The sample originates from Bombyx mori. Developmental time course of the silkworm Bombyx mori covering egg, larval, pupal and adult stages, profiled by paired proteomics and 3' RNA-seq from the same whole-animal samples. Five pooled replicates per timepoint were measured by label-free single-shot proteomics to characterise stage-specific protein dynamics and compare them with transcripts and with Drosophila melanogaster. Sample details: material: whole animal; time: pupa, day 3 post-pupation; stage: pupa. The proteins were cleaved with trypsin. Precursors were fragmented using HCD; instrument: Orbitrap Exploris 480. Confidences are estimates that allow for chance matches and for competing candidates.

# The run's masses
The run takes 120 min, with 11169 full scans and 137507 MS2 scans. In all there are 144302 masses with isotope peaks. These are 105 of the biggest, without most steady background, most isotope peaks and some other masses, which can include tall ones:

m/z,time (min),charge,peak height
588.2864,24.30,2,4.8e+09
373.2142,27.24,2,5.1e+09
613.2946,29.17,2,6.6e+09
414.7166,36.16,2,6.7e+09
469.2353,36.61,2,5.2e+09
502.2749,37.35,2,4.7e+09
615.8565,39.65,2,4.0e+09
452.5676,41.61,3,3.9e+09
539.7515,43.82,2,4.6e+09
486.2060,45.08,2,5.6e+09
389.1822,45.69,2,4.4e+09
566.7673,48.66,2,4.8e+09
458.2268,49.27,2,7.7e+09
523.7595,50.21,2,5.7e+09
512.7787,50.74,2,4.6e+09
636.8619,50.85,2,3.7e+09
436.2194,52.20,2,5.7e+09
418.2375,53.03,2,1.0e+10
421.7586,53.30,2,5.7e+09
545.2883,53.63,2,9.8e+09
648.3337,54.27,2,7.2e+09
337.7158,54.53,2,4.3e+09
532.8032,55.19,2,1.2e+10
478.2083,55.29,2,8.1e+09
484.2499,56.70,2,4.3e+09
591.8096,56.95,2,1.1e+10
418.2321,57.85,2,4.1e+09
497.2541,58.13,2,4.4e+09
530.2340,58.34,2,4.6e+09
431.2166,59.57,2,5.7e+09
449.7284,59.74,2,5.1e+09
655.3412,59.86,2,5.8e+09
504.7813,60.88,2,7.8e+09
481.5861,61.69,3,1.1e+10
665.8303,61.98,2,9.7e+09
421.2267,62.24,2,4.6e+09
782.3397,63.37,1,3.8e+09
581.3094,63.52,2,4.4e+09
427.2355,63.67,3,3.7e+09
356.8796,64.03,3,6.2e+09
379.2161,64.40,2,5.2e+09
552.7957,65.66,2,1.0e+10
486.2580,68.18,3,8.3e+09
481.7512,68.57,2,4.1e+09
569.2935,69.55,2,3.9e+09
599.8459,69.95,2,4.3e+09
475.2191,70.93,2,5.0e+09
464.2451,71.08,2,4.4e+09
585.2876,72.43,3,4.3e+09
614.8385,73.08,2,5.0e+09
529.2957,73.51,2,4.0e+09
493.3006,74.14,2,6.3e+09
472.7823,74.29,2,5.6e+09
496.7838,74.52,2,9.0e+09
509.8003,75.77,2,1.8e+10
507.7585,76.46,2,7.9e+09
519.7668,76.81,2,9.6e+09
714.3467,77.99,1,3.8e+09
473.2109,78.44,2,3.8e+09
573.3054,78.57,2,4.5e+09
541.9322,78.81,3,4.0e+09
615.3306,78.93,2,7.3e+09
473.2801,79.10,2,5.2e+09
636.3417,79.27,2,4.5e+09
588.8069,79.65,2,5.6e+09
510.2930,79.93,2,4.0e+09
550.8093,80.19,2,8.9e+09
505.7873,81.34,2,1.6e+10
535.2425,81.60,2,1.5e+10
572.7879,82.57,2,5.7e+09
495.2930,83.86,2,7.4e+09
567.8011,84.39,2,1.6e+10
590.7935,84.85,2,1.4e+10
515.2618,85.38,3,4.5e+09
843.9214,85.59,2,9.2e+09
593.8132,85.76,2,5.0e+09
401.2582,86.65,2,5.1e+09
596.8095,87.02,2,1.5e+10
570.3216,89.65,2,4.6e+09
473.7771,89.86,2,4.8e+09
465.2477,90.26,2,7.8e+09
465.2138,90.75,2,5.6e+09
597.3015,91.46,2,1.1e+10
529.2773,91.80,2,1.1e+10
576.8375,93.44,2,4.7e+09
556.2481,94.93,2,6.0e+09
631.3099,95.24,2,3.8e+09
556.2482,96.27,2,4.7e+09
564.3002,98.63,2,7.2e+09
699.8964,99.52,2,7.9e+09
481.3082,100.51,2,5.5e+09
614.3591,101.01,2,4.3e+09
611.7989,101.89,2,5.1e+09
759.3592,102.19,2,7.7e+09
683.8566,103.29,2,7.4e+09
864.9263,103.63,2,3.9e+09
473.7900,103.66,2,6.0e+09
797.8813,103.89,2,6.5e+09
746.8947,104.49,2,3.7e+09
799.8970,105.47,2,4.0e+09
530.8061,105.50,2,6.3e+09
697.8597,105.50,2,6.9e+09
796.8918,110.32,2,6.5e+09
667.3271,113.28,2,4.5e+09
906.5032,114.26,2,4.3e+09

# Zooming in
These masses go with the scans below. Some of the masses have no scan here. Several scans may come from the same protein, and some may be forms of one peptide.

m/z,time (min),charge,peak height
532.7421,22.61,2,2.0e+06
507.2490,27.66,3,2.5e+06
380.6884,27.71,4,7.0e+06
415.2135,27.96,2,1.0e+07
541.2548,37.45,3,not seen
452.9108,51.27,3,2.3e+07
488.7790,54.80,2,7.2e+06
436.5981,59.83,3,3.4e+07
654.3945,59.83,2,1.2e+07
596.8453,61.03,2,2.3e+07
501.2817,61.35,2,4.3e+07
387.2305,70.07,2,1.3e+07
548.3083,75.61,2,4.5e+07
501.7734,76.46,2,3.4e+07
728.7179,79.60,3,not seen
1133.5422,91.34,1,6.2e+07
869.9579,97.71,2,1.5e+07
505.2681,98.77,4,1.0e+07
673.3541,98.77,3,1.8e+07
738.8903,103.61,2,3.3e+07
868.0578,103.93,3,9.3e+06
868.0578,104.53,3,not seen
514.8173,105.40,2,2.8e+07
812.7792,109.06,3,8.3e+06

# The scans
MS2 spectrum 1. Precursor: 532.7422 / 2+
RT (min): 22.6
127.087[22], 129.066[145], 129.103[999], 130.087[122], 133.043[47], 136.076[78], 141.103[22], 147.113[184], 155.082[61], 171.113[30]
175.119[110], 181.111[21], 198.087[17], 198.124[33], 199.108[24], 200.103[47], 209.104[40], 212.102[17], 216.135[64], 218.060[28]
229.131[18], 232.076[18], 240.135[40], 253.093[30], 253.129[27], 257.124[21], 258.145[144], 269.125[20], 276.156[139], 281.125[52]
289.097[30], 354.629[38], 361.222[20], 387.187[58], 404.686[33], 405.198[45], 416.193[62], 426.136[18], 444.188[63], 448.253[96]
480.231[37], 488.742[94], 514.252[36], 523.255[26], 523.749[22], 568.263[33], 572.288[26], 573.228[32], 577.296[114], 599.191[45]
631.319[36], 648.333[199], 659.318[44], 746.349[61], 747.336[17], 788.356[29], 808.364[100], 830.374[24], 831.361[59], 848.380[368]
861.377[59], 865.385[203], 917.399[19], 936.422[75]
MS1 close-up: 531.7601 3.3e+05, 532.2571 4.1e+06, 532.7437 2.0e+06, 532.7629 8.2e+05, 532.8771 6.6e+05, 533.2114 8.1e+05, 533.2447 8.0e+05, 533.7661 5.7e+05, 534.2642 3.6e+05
Peptide: GAAGC(+57.02)AESSVR [0.99]
From: Nuclear pore complex protein Nup98-Nup96 (A0A8R2LZA8)
Interpreted peaks: 129.07 is b2, 133.04 is imm. C(cam), 175.12 is y1, 200.10 is b3, 229.13 is a4, 257.12 is b4, 289.10 is int. AGC(+57.02), 361.22 is y3, 404.69 is y7^2, 448.25 is y4, 577.30 is y5, 648.33 is y6, 808.36 is y7, 865.39 is y8, 936.42 is y9
Probably co-isolated: HAC(+57.02)DDHDSSYYAR (3+, m/z 532.88): 209.10 is b2, 572.29 is y4, 599.19 is b5, 659.32 is y5, 746.35 is y6, 861.38 is y7

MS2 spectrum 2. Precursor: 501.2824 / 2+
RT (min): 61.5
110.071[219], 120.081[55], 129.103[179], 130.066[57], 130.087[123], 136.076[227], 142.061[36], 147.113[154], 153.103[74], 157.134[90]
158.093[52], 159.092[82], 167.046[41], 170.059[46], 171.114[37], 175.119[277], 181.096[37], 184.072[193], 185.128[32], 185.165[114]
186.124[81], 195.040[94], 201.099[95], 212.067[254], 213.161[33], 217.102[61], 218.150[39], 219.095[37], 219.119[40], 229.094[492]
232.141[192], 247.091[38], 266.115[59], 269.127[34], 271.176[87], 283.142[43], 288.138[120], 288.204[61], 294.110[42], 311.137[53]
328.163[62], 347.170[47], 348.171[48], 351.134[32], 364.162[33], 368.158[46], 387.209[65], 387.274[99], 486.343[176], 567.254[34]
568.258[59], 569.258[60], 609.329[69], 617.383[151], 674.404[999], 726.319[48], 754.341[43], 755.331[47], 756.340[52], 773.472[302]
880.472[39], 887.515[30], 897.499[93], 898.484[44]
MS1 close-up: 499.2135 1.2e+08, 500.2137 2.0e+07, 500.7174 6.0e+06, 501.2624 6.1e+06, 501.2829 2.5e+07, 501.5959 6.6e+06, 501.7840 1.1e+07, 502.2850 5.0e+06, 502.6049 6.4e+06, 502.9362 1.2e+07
Peptide: NNVGMVVIR [0.99]
From: Small nuclear ribonucleoprotein G (Q1HQ15)
Interpreted peaks: 158.09 is y1-NH3, 175.12 is y1, 185.17 is int. VI-CO, 201.10 is a2, 212.07 is b2-NH3, 213.16 is int. VI, 229.09 is b2, 271.18 is y2-NH3, 288.14 is int. VGM, 288.20 is y2, 311.14 is b3-NH3, 328.16 is b3, 368.16 is b4-NH3, 387.21 is int. VGMV, 387.27 is y3, 486.34 is y4, 617.38 is y5, 674.40 is y6, 773.47 is y7, 887.52 is y8

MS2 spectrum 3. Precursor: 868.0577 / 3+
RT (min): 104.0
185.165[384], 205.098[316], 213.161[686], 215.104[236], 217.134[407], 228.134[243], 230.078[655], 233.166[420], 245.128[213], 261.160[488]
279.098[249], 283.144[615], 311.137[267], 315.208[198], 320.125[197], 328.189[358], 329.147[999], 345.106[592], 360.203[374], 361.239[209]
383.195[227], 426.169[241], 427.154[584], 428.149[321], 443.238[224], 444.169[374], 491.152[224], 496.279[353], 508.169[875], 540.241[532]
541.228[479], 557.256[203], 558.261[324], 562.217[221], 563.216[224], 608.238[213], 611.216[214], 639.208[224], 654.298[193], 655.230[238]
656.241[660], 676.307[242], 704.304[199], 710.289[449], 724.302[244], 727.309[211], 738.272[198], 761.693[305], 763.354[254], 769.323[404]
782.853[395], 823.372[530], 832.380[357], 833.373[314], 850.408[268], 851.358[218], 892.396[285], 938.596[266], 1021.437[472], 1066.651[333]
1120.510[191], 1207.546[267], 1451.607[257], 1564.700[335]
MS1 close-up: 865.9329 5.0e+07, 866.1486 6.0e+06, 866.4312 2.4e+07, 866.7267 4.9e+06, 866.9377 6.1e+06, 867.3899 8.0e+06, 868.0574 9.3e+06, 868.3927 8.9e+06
Peptide: GFDPFM(+15.99)NLVLDESVEEC(+57.02)KDGQR picked at isotope +1 [0.75]; GFDPFM(+15.99)N(+0.98)LVLDESVEEC(+57.02)KDGQR [0.15]; GFDP(+15.99)FMNLVLDESVEEC(+57.02)KDGQR picked at isotope +1 [0.05]
From: Small nuclear ribonucleoprotein G (Q1HQ15)
Interpreted peaks for the leading candidate: 205.10 is b2, 320.13 is b3, 360.20 is y3, 763.35 is y6, 782.85 is y13^2, 823.37 is y14-H2O^2, 832.38 is y14^2, 892.40 is y7, 1021.44 is y8, 1120.51 is y9, 1207.55 is y10, 1451.61 is y12, 1564.70 is y13

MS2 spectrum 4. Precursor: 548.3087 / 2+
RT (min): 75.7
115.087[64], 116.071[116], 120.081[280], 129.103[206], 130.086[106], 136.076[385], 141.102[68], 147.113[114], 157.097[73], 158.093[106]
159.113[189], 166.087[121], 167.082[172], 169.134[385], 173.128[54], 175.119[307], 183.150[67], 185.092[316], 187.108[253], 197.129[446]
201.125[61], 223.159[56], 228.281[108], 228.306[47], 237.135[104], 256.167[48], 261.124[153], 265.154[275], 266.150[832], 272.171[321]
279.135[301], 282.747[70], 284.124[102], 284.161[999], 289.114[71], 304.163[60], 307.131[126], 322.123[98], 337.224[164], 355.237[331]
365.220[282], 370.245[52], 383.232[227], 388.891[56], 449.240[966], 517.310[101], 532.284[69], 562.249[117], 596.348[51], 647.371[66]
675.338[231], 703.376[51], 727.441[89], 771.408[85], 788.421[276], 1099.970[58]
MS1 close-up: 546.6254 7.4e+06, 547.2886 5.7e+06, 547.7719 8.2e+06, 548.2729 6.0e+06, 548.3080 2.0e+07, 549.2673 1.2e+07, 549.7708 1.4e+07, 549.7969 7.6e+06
Peptide: not identified

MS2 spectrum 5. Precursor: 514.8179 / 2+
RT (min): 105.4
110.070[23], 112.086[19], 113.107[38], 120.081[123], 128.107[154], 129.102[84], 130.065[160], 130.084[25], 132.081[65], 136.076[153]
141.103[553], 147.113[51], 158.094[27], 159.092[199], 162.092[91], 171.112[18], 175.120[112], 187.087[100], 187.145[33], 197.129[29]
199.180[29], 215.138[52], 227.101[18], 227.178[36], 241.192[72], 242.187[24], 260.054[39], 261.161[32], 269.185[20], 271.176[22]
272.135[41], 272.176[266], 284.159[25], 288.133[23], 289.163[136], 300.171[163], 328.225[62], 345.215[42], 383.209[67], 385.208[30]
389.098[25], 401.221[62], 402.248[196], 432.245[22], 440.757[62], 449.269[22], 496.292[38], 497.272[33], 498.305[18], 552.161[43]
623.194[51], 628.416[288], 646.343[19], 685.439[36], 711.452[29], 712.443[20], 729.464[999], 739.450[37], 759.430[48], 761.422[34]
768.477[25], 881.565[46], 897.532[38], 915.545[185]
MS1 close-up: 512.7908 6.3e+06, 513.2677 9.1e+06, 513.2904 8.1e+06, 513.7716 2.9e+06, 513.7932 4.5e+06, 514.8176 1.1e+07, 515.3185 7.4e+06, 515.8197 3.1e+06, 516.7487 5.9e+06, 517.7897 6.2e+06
Peptide: IWTLLLGGR [0.99]
From: Nuclear pore complex protein Nup98-Nup96 (A0A8R2LZA8)
Interpreted peaks: 112.09 is imm. R-NH3, 158.09 is y1-NH3, 159.09 is imm. W, 171.11 is int. LG, 175.12 is y1, 187.15 is int. TL-CO, 197.13 is int. TL-H2O, 199.18 is int. LL-CO, 215.14 is int. TL, 227.18 is int. LL, 272.14 is y3-NH3, 272.18 is a2, 288.13 is int. WT, 289.16 is y3, 300.17 is b2, 328.23 is int. TLL, 383.21 is b3-H2O, 401.22 is b3, 402.25 is y4, 449.27 is y8-H2O^2, 496.29 is b4-H2O, 498.31 is y5-NH3, 628.42 is y6, 711.45 is y7-H2O, 712.44 is y7-NH3, 729.46 is y7, 897.53 is y8-H2O, 915.55 is y8

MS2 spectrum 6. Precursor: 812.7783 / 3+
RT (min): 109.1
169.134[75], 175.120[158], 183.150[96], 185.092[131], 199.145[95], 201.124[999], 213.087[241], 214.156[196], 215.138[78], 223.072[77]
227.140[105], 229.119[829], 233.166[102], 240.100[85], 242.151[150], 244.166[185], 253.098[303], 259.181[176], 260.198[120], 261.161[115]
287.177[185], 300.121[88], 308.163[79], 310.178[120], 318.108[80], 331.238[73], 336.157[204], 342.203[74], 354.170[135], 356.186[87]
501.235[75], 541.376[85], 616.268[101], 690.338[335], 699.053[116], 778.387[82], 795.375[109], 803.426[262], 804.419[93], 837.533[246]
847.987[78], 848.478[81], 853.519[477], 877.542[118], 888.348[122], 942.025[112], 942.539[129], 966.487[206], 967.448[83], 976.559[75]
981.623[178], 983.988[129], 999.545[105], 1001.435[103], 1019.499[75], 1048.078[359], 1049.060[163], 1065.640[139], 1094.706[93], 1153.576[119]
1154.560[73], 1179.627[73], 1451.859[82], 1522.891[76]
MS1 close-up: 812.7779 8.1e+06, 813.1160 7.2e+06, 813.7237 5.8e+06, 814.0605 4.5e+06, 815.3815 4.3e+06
Peptide: DLLPDSTTAAEDILKPTNPLALK [0.99]
From: Nuclear pore complex protein Nup98-Nup96 (A0A8R2LZA8)
Interpreted peaks: 201.12 is a2, 229.12 is b2, 260.20 is y2, 300.12 is int. PDS, 331.24 is y3, 342.20 is b3, 541.38 is y5, 699.05 is y20^3, 847.99 is y16^2, 853.52 is y8, 942.03 is y18^2, 981.62 is y9, 999.55 is y19^2, 1048.08 is y20^2, 1094.71 is y10, 1451.86 is y13, 1522.89 is y14

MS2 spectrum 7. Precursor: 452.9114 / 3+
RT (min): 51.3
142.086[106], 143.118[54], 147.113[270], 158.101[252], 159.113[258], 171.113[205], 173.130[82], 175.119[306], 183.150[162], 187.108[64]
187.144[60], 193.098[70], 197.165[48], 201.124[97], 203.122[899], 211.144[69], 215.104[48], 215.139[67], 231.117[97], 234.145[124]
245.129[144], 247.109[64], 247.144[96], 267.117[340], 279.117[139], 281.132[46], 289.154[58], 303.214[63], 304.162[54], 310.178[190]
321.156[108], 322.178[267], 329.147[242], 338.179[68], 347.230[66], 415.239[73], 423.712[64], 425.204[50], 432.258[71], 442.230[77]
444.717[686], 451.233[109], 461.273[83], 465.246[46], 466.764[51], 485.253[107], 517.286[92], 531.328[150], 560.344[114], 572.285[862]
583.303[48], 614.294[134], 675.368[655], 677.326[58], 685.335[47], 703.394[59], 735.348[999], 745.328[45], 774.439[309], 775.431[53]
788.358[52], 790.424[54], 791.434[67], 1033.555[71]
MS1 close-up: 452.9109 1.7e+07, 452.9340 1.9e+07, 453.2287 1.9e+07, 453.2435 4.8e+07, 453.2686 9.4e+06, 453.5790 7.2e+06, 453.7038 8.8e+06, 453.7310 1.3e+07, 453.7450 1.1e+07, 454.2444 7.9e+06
Peptide: KIEPDVHLDYK [0.70]
From: DZF domain-containing protein (732918, A0A8R2M708), if the peptide is right
Interpreted peaks: 147.11 is y1, 310.18 is y2, 338.18 is y5^2, 425.20 is y3, 466.76 is b8^2, 583.30 is b5
Probably co-isolated: MVDVNLSK (2+, m/z 453.24): 231.12 is b2, 234.15 is y2, 347.23 is y3, 461.27 is y4, 560.34 is y5, 675.37 is y6, 774.44 is y7

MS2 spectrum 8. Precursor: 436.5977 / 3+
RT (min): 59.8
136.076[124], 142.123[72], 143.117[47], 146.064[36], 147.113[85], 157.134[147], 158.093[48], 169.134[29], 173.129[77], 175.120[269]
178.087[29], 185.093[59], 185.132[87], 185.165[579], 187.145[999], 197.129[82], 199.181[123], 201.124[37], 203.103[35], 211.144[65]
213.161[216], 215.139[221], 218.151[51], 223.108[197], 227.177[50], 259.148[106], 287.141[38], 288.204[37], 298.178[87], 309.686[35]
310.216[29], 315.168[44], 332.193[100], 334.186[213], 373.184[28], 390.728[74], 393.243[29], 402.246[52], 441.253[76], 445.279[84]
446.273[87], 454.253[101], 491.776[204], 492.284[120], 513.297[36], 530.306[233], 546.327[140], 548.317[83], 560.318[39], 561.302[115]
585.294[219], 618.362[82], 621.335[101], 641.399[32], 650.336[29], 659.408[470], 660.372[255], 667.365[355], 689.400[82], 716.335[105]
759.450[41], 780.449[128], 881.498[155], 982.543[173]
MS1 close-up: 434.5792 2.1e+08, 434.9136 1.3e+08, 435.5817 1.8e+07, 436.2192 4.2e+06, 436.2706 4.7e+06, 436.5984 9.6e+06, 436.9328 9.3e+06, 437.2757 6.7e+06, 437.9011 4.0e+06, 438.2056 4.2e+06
Peptide: VLITTLHQNLR [0.99]
From: DZF domain-containing protein (732918, A0A8R2M708)
Interpreted peaks: 158.09 is y1-NH3, 175.12 is y1, 185.17 is a2, 213.16 is b2, 288.20 is y2, 334.19 is y5^2, 390.73 is y6^2, 402.25 is y3, 441.25 is y7^2, 491.78 is y8^2, 530.31 is y4, 548.32 is y9^2, 650.34 is y5-NH3, 667.37 is y5, 780.45 is y6, 881.50 is y7, 982.54 is y8

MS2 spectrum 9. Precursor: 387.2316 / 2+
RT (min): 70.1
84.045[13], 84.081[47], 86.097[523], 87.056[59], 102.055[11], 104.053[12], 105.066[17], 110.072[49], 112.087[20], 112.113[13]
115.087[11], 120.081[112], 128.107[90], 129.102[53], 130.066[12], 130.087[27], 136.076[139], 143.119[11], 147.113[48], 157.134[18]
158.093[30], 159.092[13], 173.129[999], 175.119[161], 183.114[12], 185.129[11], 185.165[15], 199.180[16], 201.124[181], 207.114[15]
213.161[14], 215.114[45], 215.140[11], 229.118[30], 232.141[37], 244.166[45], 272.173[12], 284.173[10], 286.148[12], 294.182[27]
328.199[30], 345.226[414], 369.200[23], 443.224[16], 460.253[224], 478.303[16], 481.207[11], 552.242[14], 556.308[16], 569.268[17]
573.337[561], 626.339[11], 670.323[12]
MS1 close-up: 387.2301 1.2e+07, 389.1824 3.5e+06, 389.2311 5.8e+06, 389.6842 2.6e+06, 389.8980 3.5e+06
Peptide: SILDIGR [0.75]; SLLDIGR [0.10]; SILDLGR [0.10]
From: Carbohydrate kinase PfkB domain-containing protein (A0A8R2C701)
Interpreted peaks for the leading candidate: 86.10 is imm. L/I, 112.09 is imm. R-NH3, 158.09 is y1-NH3, 173.13 is a2, 175.12 is y1, 183.11 is b2-H2O, 201.12 is b2, 215.11 is y2-NH3, 229.12 is int. LD, 232.14 is y2, 328.20 is y3-NH3, 345.23 is y3, 443.22 is y4-NH3, 460.25 is y4, 556.31 is y5-NH3, 573.34 is y5

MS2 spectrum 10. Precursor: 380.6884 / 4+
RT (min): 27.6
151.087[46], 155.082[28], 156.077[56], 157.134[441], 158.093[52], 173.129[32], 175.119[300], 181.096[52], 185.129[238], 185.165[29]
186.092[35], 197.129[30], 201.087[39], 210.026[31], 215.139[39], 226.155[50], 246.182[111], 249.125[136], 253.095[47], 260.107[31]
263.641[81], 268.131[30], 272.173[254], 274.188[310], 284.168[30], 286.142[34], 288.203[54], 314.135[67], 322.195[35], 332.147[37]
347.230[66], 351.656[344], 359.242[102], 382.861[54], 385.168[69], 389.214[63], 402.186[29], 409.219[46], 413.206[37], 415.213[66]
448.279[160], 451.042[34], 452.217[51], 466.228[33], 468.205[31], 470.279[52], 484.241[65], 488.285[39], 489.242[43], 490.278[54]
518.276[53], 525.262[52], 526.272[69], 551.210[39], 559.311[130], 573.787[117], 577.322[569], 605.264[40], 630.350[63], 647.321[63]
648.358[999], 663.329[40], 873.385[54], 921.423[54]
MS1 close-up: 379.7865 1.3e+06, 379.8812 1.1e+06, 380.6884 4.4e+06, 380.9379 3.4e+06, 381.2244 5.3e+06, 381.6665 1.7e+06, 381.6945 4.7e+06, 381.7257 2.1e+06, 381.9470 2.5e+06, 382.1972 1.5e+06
Peptide: FEPPKEEHHDVR [0.99]
From: Succinate dehydrogenase cytochrome b560 subunit, mitochondrial (101742176, A0A8R2APT2)
Interpreted peaks: 158.09 is y1-NH3, 175.12 is y1, 249.13 is a2, 263.64 is y4^2, 274.19 is y2, 382.86 is y9^3, 389.21 is y3, 415.21 is y10^3, 484.24 is int. PKEE, 525.26 is y8^2, 526.27 is y4, 573.79 is y9^2, 663.33 is y5, 921.42 is y7
Probably co-isolated: VC(+57.02)HAHPTC(+57.02)AEALR (4+, m/z 381.18): 260.11 is b2, 288.20 is y2, 359.24 is y3, 468.21 is b4, 488.29 is y4, 605.26 is b5

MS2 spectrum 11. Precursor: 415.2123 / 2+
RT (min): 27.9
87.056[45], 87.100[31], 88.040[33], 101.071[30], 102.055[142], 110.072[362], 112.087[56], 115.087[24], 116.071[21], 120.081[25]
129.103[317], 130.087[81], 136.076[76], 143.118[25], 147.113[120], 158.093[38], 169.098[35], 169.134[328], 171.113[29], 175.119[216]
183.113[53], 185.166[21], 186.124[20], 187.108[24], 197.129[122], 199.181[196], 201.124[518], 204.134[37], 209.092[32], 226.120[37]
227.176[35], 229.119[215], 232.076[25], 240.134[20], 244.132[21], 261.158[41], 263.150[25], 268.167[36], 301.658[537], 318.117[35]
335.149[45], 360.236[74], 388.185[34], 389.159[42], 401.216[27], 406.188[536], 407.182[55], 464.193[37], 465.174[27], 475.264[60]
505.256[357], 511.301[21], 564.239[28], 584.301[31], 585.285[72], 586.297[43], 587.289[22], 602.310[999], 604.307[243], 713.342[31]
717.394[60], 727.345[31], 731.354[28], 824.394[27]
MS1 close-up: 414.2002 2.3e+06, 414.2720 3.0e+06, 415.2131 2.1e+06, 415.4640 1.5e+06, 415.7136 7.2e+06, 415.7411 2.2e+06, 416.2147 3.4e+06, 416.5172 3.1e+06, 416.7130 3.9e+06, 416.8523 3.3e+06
Peptide: no reliable match

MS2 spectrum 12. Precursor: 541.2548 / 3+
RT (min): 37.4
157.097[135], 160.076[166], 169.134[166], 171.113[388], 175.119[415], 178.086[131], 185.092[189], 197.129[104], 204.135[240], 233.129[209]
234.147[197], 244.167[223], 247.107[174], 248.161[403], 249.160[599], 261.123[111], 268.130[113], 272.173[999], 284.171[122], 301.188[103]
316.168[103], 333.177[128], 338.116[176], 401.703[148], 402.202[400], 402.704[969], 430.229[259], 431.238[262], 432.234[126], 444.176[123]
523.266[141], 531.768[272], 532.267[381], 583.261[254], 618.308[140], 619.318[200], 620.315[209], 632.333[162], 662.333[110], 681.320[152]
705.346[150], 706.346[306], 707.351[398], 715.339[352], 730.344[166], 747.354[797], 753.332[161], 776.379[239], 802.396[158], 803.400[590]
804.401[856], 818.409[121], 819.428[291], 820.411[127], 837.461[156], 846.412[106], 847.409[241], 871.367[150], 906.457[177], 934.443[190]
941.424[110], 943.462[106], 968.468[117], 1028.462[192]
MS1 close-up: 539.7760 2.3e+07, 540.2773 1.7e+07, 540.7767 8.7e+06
Peptide: YPPVHSAEYNTDTK [0.90]
From: NAD(+) kinase (A0A8R2R0I3)
Interpreted peaks: 233.13 is a2, 248.16 is y2, 261.12 is b2, 583.26 is y10^2, 681.32 is y12^2, 941.42 is y8, 1028.46 is y9
Probably co-isolated: LYPSTSPEGK (2+, m/z 539.78): 204.14 is y2, 333.18 is y3, 430.23 is y4, 618.31 is y6, 705.35 is y7, 802.40 is y8

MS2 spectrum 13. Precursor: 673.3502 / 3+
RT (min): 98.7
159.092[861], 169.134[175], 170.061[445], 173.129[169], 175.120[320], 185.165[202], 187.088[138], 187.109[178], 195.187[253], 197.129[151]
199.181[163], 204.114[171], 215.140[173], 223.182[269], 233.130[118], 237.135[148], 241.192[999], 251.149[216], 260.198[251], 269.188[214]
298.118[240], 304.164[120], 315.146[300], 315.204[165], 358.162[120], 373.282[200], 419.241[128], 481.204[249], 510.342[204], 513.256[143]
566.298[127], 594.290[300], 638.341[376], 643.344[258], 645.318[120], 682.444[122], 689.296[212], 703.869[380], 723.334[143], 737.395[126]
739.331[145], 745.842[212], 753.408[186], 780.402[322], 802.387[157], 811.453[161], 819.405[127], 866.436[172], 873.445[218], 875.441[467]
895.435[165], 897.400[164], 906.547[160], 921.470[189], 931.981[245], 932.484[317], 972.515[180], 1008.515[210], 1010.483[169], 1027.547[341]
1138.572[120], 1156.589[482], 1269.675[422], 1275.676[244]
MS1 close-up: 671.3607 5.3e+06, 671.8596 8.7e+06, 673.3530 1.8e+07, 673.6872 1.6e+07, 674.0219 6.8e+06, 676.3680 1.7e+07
Peptide: WQVIDTPGILDHPLEER [0.99]
From: Nucleolar GTP-binding protein 1 (A0A8R2M128)
Interpreted peaks: 159.09 is imm. W, 175.12 is y1, 298.12 is b2-NH3, 304.16 is y2, 315.15 is b2, 638.34 is y11^2, 643.34 is y5, 780.40 is y6, 895.44 is y7, 1008.52 is y8, 1275.68 is y11

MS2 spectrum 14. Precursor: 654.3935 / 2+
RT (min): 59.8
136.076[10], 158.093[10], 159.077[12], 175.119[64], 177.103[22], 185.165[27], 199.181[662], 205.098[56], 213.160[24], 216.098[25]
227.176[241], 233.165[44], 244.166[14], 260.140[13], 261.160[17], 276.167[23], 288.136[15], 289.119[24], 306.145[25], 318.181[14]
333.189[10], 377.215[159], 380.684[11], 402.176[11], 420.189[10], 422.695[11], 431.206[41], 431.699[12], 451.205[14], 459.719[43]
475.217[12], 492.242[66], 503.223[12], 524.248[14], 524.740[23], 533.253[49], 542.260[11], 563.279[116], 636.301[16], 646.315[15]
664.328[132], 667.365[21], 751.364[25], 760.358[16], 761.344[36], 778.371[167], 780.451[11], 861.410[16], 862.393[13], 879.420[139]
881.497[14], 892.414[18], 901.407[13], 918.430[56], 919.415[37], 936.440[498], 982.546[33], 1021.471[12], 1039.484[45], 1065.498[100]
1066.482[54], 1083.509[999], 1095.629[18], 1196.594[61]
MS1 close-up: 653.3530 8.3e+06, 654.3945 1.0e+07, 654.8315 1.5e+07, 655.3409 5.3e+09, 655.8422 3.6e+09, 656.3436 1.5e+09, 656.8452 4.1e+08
The same neutral mass as scan 8, in a different charge state and at about the same time. Shared peaks include scan 8's b2, y1, y5, y6, y7 and y8.
Peptide: VLITTLHQNLR [0.90]
From: DZF domain-containing protein (732918, A0A8R2M708)
Interpreted peaks: 158.09 is y1-NH3, 175.12 is y1, 185.17 is a2, 213.16 is b2, 667.37 is y5, 780.45 is y6, 881.50 is y7, 982.55 is y8, 1095.63 is y9
Probably co-isolated: IIFGTNTADTTR (2+, m/z 655.34): 227.18 is b2, 276.17 is y2, 377.22 is y3, 492.24 is y4, 563.28 is y5, 664.33 is y6, 778.37 is y7, 879.42 is y8, 936.44 is y9, 1083.51 is y10, 1196.59 is y11

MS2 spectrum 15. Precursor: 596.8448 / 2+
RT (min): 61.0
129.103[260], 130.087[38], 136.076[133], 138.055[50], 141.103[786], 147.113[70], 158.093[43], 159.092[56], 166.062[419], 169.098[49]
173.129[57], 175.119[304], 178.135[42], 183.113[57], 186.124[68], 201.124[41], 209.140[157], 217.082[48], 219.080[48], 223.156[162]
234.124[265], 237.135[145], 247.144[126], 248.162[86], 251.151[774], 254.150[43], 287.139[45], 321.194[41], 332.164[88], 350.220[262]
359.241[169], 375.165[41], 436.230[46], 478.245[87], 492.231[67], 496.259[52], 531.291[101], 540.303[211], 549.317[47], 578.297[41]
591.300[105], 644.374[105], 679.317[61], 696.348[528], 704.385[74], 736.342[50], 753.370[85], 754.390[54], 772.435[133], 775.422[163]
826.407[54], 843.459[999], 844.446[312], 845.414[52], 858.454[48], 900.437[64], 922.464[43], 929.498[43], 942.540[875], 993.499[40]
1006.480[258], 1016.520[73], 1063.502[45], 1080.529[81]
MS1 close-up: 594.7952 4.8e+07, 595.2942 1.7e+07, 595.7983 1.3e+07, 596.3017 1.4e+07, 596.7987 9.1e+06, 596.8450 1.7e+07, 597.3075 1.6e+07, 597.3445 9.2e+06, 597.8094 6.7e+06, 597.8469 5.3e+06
Peptide: IHVAQIGDALR [0.99]
From: EF-hand domain-containing protein (733135, A0A8R2G8R8)
Interpreted peaks: 158.09 is y1-NH3, 175.12 is y1, 209.14 is int. HV-CO, 223.16 is a2, 237.14 is int. HV, 251.15 is b2, 350.22 is b3, 359.24 is y3, 436.23 is int. HVAQ, 531.29 is y5, 540.30 is y10^2, 549.32 is b5, 644.37 is y6, 772.44 is y7, 942.54 is y9

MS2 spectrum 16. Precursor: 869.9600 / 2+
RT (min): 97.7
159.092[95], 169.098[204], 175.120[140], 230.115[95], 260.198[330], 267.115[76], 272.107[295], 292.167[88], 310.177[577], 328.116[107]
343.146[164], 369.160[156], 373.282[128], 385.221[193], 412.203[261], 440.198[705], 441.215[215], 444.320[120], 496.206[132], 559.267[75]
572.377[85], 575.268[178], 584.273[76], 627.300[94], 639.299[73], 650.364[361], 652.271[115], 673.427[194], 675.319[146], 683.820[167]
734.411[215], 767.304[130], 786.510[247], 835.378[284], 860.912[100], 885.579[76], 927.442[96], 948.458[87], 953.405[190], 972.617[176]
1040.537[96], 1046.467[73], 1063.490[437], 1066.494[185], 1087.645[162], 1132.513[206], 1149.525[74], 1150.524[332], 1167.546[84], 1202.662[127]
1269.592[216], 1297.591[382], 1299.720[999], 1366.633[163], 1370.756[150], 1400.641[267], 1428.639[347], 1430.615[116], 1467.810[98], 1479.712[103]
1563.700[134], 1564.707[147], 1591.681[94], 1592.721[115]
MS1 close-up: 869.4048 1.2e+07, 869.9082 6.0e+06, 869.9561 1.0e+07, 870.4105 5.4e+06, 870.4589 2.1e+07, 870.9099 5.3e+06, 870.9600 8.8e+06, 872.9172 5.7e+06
Peptide: C(+39.99)KPAPDDSVLTQALLK [0.75]
From: DZF domain-containing protein (732918, A0A8R2M708), if the peptide is right
Interpreted peaks: 169.10 is int. PA, 230.12 is int. TQ, 260.20 is y2, 272.11 is b2, 328.12 is int. PDD, 369.16 is b3, 373.28 is y3, 412.20 is a4, 440.20 is b4, 444.32 is y4, 496.21 is int. PAPDD, 572.38 is y5, 575.27 is b11-H2O^2, 584.27 is b11^2, 627.30 is int. PDDSVL, 639.30 is b12-H2O^2, 650.36 is y12^2, 652.27 is b6, 673.43 is y6, 683.82 is b13^2, 734.41 is y14^2, 767.30 is b7, 786.51 is y7, 885.58 is y8, 953.41 is b9, 972.62 is y9, 1066.49 is b10, 1087.65 is y10, 1149.53 is b11-H2O, 1167.55 is b11, 1202.66 is y11, 1299.72 is y12, 1366.63 is b13, 1370.76 is y13, 1467.81 is y14, 1479.71 is b14

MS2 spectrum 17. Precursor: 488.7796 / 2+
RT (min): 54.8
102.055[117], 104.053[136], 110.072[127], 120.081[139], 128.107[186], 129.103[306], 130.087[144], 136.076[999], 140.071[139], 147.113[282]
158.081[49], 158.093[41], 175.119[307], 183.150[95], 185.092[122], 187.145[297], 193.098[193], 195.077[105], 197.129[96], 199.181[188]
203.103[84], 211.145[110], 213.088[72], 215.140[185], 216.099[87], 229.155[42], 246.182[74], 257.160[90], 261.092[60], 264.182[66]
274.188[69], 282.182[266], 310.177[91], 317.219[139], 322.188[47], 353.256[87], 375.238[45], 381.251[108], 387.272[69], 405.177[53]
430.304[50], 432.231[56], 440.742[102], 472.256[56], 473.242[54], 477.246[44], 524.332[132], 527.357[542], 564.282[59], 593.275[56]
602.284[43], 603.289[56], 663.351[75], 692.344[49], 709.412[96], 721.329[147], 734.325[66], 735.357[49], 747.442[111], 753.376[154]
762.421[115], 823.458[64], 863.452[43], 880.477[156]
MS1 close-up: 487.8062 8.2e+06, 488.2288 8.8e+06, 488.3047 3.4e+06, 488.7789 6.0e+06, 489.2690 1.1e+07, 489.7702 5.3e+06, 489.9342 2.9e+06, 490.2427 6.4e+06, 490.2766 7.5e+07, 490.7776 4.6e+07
Peptide: TLVVC(+57.02)SGIK [0.99]
From: Carbohydrate kinase PfkB domain-containing protein (A0A8R2C701)
Interpreted peaks: 129.10 is y1-H2O, 130.09 is y1-NH3, 147.11 is y1, 187.15 is a2, 197.13 is b2-H2O, 215.14 is b2, 317.22 is y3, 564.28 is y5, 663.35 is y6, 762.42 is y7

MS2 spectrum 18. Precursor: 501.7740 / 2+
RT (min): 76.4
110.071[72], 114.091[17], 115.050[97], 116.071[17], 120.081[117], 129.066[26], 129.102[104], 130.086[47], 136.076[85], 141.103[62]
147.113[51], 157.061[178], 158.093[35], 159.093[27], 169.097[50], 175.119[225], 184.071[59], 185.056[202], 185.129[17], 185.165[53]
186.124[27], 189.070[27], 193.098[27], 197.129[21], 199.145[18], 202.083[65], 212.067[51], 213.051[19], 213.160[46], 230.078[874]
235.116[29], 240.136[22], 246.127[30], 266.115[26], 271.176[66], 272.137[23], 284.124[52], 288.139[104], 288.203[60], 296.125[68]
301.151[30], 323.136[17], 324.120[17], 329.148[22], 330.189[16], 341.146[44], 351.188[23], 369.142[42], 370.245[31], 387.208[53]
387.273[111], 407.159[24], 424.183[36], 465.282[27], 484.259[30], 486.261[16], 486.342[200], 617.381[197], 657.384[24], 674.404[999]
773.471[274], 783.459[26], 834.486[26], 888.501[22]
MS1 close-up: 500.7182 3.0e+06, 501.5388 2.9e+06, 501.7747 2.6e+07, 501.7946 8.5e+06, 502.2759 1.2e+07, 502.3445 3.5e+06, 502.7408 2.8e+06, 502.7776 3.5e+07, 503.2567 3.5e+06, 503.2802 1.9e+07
Relative to scan 2, this peptide measures about 0.98 Da heavier. Recurring here: scan 2's y1, y2, y3, y4, y5, y6 and y7. Moved by the same mass: scan 2's b2 to 230.08, b3 to 329.15, y8 to 888.50.
Peptide: NN(+0.98)VGMVVIR [0.95]
From: Small nuclear ribonucleoprotein G (Q1HQ15)
Interpreted peaks: 158.09 is y1-NH3, 175.12 is y1, 185.17 is int. VI-CO, 189.07 is int. GM, 199.15 is int. VV, 202.08 is a2, 212.07 is b2-H2O, 213.05 is b2-NH3, 213.16 is int. VI, 230.08 is b2, 271.18 is y2-NH3, 288.14 is int. VGM, 288.20 is y2, 301.15 is a3, 329.15 is b3, 369.14 is b4-NH3, 370.25 is y3-NH3, 387.21 is int. VGMV, 387.27 is y3, 486.34 is y4, 617.38 is y5, 657.38 is y6-NH3, 674.40 is y6, 773.47 is y7, 888.50 is y8

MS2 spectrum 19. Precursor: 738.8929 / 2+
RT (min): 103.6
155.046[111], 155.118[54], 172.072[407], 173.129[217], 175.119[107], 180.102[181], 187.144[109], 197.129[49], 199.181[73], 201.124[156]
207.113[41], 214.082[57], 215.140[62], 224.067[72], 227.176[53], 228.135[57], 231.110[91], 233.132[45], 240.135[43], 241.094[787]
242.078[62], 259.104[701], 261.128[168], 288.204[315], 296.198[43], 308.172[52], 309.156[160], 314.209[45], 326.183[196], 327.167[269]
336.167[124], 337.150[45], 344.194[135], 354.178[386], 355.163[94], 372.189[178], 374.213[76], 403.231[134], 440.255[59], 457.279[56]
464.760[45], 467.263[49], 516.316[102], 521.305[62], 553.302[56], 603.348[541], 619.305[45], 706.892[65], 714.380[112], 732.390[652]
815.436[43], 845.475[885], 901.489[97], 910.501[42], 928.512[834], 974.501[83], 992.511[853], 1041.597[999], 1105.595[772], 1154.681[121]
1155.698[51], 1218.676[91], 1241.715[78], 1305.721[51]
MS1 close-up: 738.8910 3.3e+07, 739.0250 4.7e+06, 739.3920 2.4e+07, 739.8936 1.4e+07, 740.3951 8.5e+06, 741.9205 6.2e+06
Peptide: GNSIIM(+15.99)LESLDRL [0.99]
From: Small nuclear ribonucleoprotein G (Q1HQ15)
Interpreted peaks: 155.05 is b2-NH3, 172.07 is b2, 173.13 is int. SI-CO, 199.18 is int. II-CO, 201.12 is int. SI, 227.18 is int. II, 231.11 is a3, 233.13 is int. IM(+15.99)-CO, 241.09 is b3-H2O, 242.08 is b3-NH3, 259.10 is b3, 261.13 is int. IM(+15.99), 288.20 is y2, 296.20 is int. SII-H2O, 314.21 is int. SII, 344.19 is a4, 354.18 is b4-H2O, 355.16 is b4-NH3, 372.19 is b4, 374.21 is int. IIM(+15.99), 403.23 is y3, 467.26 is b5-H2O, 516.32 is y4, 521.31 is y9-CH4SO^2, 553.30 is y9^2, 603.35 is y5, 706.89 is prec-CH4SO^2, 714.38 is y6-H2O, 732.39 is y6, 845.48 is y7, 928.51 is y8-CH4SO, 974.50 is y8-H2O, 992.51 is y8, 1041.60 is y9-CH4SO, 1105.60 is y9, 1154.68 is y10-CH4SO, 1218.68 is y10, 1241.72 is y11-CH4SO, 1305.72 is y11

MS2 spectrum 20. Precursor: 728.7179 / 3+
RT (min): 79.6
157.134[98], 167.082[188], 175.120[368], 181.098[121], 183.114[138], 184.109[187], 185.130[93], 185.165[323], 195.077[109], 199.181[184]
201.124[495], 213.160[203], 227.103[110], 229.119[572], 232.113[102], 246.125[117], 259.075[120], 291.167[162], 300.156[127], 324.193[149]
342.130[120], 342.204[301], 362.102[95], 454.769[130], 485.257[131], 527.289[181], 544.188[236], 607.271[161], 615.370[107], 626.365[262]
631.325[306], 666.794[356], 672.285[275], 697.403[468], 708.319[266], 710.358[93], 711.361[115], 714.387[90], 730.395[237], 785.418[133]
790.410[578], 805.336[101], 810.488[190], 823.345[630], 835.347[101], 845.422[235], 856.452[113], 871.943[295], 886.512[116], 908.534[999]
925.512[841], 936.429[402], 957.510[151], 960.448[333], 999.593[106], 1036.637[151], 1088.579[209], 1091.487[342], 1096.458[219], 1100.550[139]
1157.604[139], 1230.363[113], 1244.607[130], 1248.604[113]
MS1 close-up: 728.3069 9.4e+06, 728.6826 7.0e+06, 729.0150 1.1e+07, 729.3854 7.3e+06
Peptide: EVIVYPEDSDKPPVGVGLNR picked at isotope +1 [0.90]
From: Nuclear pore complex protein Nup98-Nup96 (A0A8R2LZA8)
Interpreted peaks: 175.12 is y1, 201.12 is a2, 229.12 is b2, 324.19 is b3-H2O, 342.13 is int. PED, 342.20 is b3, 454.77 is y9^2, 544.19 is int. PEDSD, 672.29 is int. PEDSDK, 697.40 is y7-NH3, 790.41 is y15^2, 871.94 is y16^2, 908.53 is y9, 1036.64 is y10

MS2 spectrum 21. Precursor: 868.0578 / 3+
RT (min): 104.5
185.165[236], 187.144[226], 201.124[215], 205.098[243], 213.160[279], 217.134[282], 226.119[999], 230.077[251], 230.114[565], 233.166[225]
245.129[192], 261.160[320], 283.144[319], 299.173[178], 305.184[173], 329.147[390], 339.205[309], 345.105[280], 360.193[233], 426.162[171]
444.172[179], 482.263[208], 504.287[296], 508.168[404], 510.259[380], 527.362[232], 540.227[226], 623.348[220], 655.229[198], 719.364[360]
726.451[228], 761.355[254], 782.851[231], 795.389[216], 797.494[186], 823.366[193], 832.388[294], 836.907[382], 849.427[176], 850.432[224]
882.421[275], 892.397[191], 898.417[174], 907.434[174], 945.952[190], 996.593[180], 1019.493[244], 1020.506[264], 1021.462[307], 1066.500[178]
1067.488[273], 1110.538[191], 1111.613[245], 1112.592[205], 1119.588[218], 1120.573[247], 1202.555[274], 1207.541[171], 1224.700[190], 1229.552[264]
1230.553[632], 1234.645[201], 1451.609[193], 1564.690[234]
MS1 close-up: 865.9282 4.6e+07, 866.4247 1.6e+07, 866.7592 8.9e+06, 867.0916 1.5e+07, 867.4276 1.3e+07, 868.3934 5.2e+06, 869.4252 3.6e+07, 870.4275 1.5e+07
Peptide: GFDPFM(+15.99)NLVLDESVEEC(+57.02)KDGQR picked at isotope +1 [0.85]
From: Small nuclear ribonucleoprotein G (Q1HQ15)
Interpreted peaks: 205.10 is b2, 761.36 is y19^3, 782.85 is y13^2, 832.39 is y14^2, 892.40 is y7, 945.95 is y16^2, 1207.54 is y10, 1451.61 is y12, 1564.69 is y13

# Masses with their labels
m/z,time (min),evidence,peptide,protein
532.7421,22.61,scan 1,GAAGC(+57.02)AESSVR,Nuclear pore complex protein Nup98-Nup96 (A0A8R2LZA8)
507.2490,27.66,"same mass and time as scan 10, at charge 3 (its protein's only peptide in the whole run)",FEPPKEEHHDVR,"Succinate dehydrogenase cytochrome b560 subunit, mitochondrial (A0A8R2APT2) (rests on one peptide)"
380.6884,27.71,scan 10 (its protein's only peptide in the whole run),FEPPKEEHHDVR,"Succinate dehydrogenase cytochrome b560 subunit, mitochondrial (A0A8R2APT2) (rests on one peptide)"
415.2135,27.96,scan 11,unknown,-
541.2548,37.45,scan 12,YPPVHSAEYNTDTK,NAD(+) kinase (A0A8R2R0I3)
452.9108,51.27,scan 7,KIEPDVHLDYK (uncertain),"DZF domain-containing protein (A0A8R2M708), if the peptide is right"
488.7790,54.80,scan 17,TLVVC(+57.02)SGIK,Carbohydrate kinase PfkB domain-containing protein (A0A8R2C701)
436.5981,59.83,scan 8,VLITTLHQNLR,DZF domain-containing protein (A0A8R2M708)
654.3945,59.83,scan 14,VLITTLHQNLR,DZF domain-containing protein (A0A8R2M708)
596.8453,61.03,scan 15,IHVAQIGDALR,EF-hand domain-containing protein (A0A8R2G8R8)
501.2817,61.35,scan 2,NNVGMVVIR,Small nuclear ribonucleoprotein G (Q1HQ15)
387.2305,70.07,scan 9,SILDIGR (I or L uncertain),Carbohydrate kinase PfkB domain-containing protein (A0A8R2C701)
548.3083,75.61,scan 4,unknown,-
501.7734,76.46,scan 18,NN(+0.98)VGMVVIR,Small nuclear ribonucleoprotein G (Q1HQ15)
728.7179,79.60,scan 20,EVIVYPEDSDKPPVGVGLNR picked at isotope +1,Nuclear pore complex protein Nup98-Nup96 (A0A8R2LZA8)
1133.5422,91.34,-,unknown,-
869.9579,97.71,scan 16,C(+39.99)KPAPDDSVLTQALLK (uncertain),"DZF domain-containing protein (A0A8R2M708), if the peptide is right"
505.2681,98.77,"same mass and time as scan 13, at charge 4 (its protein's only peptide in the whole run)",WQVIDTPGILDHPLEER,Nucleolar GTP-binding protein 1 (A0A8R2M128) (rests on one peptide)
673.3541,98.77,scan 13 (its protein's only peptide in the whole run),WQVIDTPGILDHPLEER,Nucleolar GTP-binding protein 1 (A0A8R2M128) (rests on one peptide)
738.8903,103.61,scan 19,GNSIIM(+15.99)LESLDRL,Small nuclear ribonucleoprotein G (Q1HQ15)
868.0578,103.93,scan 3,GFDPFM(+15.99)NLVLDESVEEC(+57.02)KDGQR picked at isotope +1 (modification uncertain),Small nuclear ribonucleoprotein G (Q1HQ15)
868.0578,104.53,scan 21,GFDPFM(+15.99)NLVLDESVEEC(+57.02)KDGQR picked at isotope +1,Small nuclear ribonucleoprotein G (Q1HQ15)
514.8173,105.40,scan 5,IWTLLLGGR,Nuclear pore complex protein Nup98-Nup96 (A0A8R2LZA8)
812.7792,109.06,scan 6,DLLPDSTTAAEDILKPTNPLALK,Nuclear pore complex protein Nup98-Nup96 (A0A8R2LZA8)

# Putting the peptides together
- Scans 1, 5, 6 and 20: 4 peptides of Nuclear pore complex protein Nup98-Nup96 (A0A8R2LZA8). These scans cover residues 542-564, 741-751, 852-871 and 1371-1379 of its 1823 residues.
- Scans 2, 3, 18, 19 and 21: 3 peptides of Small nuclear ribonucleoprotein G (Q1HQ15). These scans cover residues 33-76 of its 76 residues.
- Scans 9 and 17: 2 peptides of Carbohydrate kinase PfkB domain-containing protein (A0A8R2C701). These scans cover residues 227-242 of its 754 residues.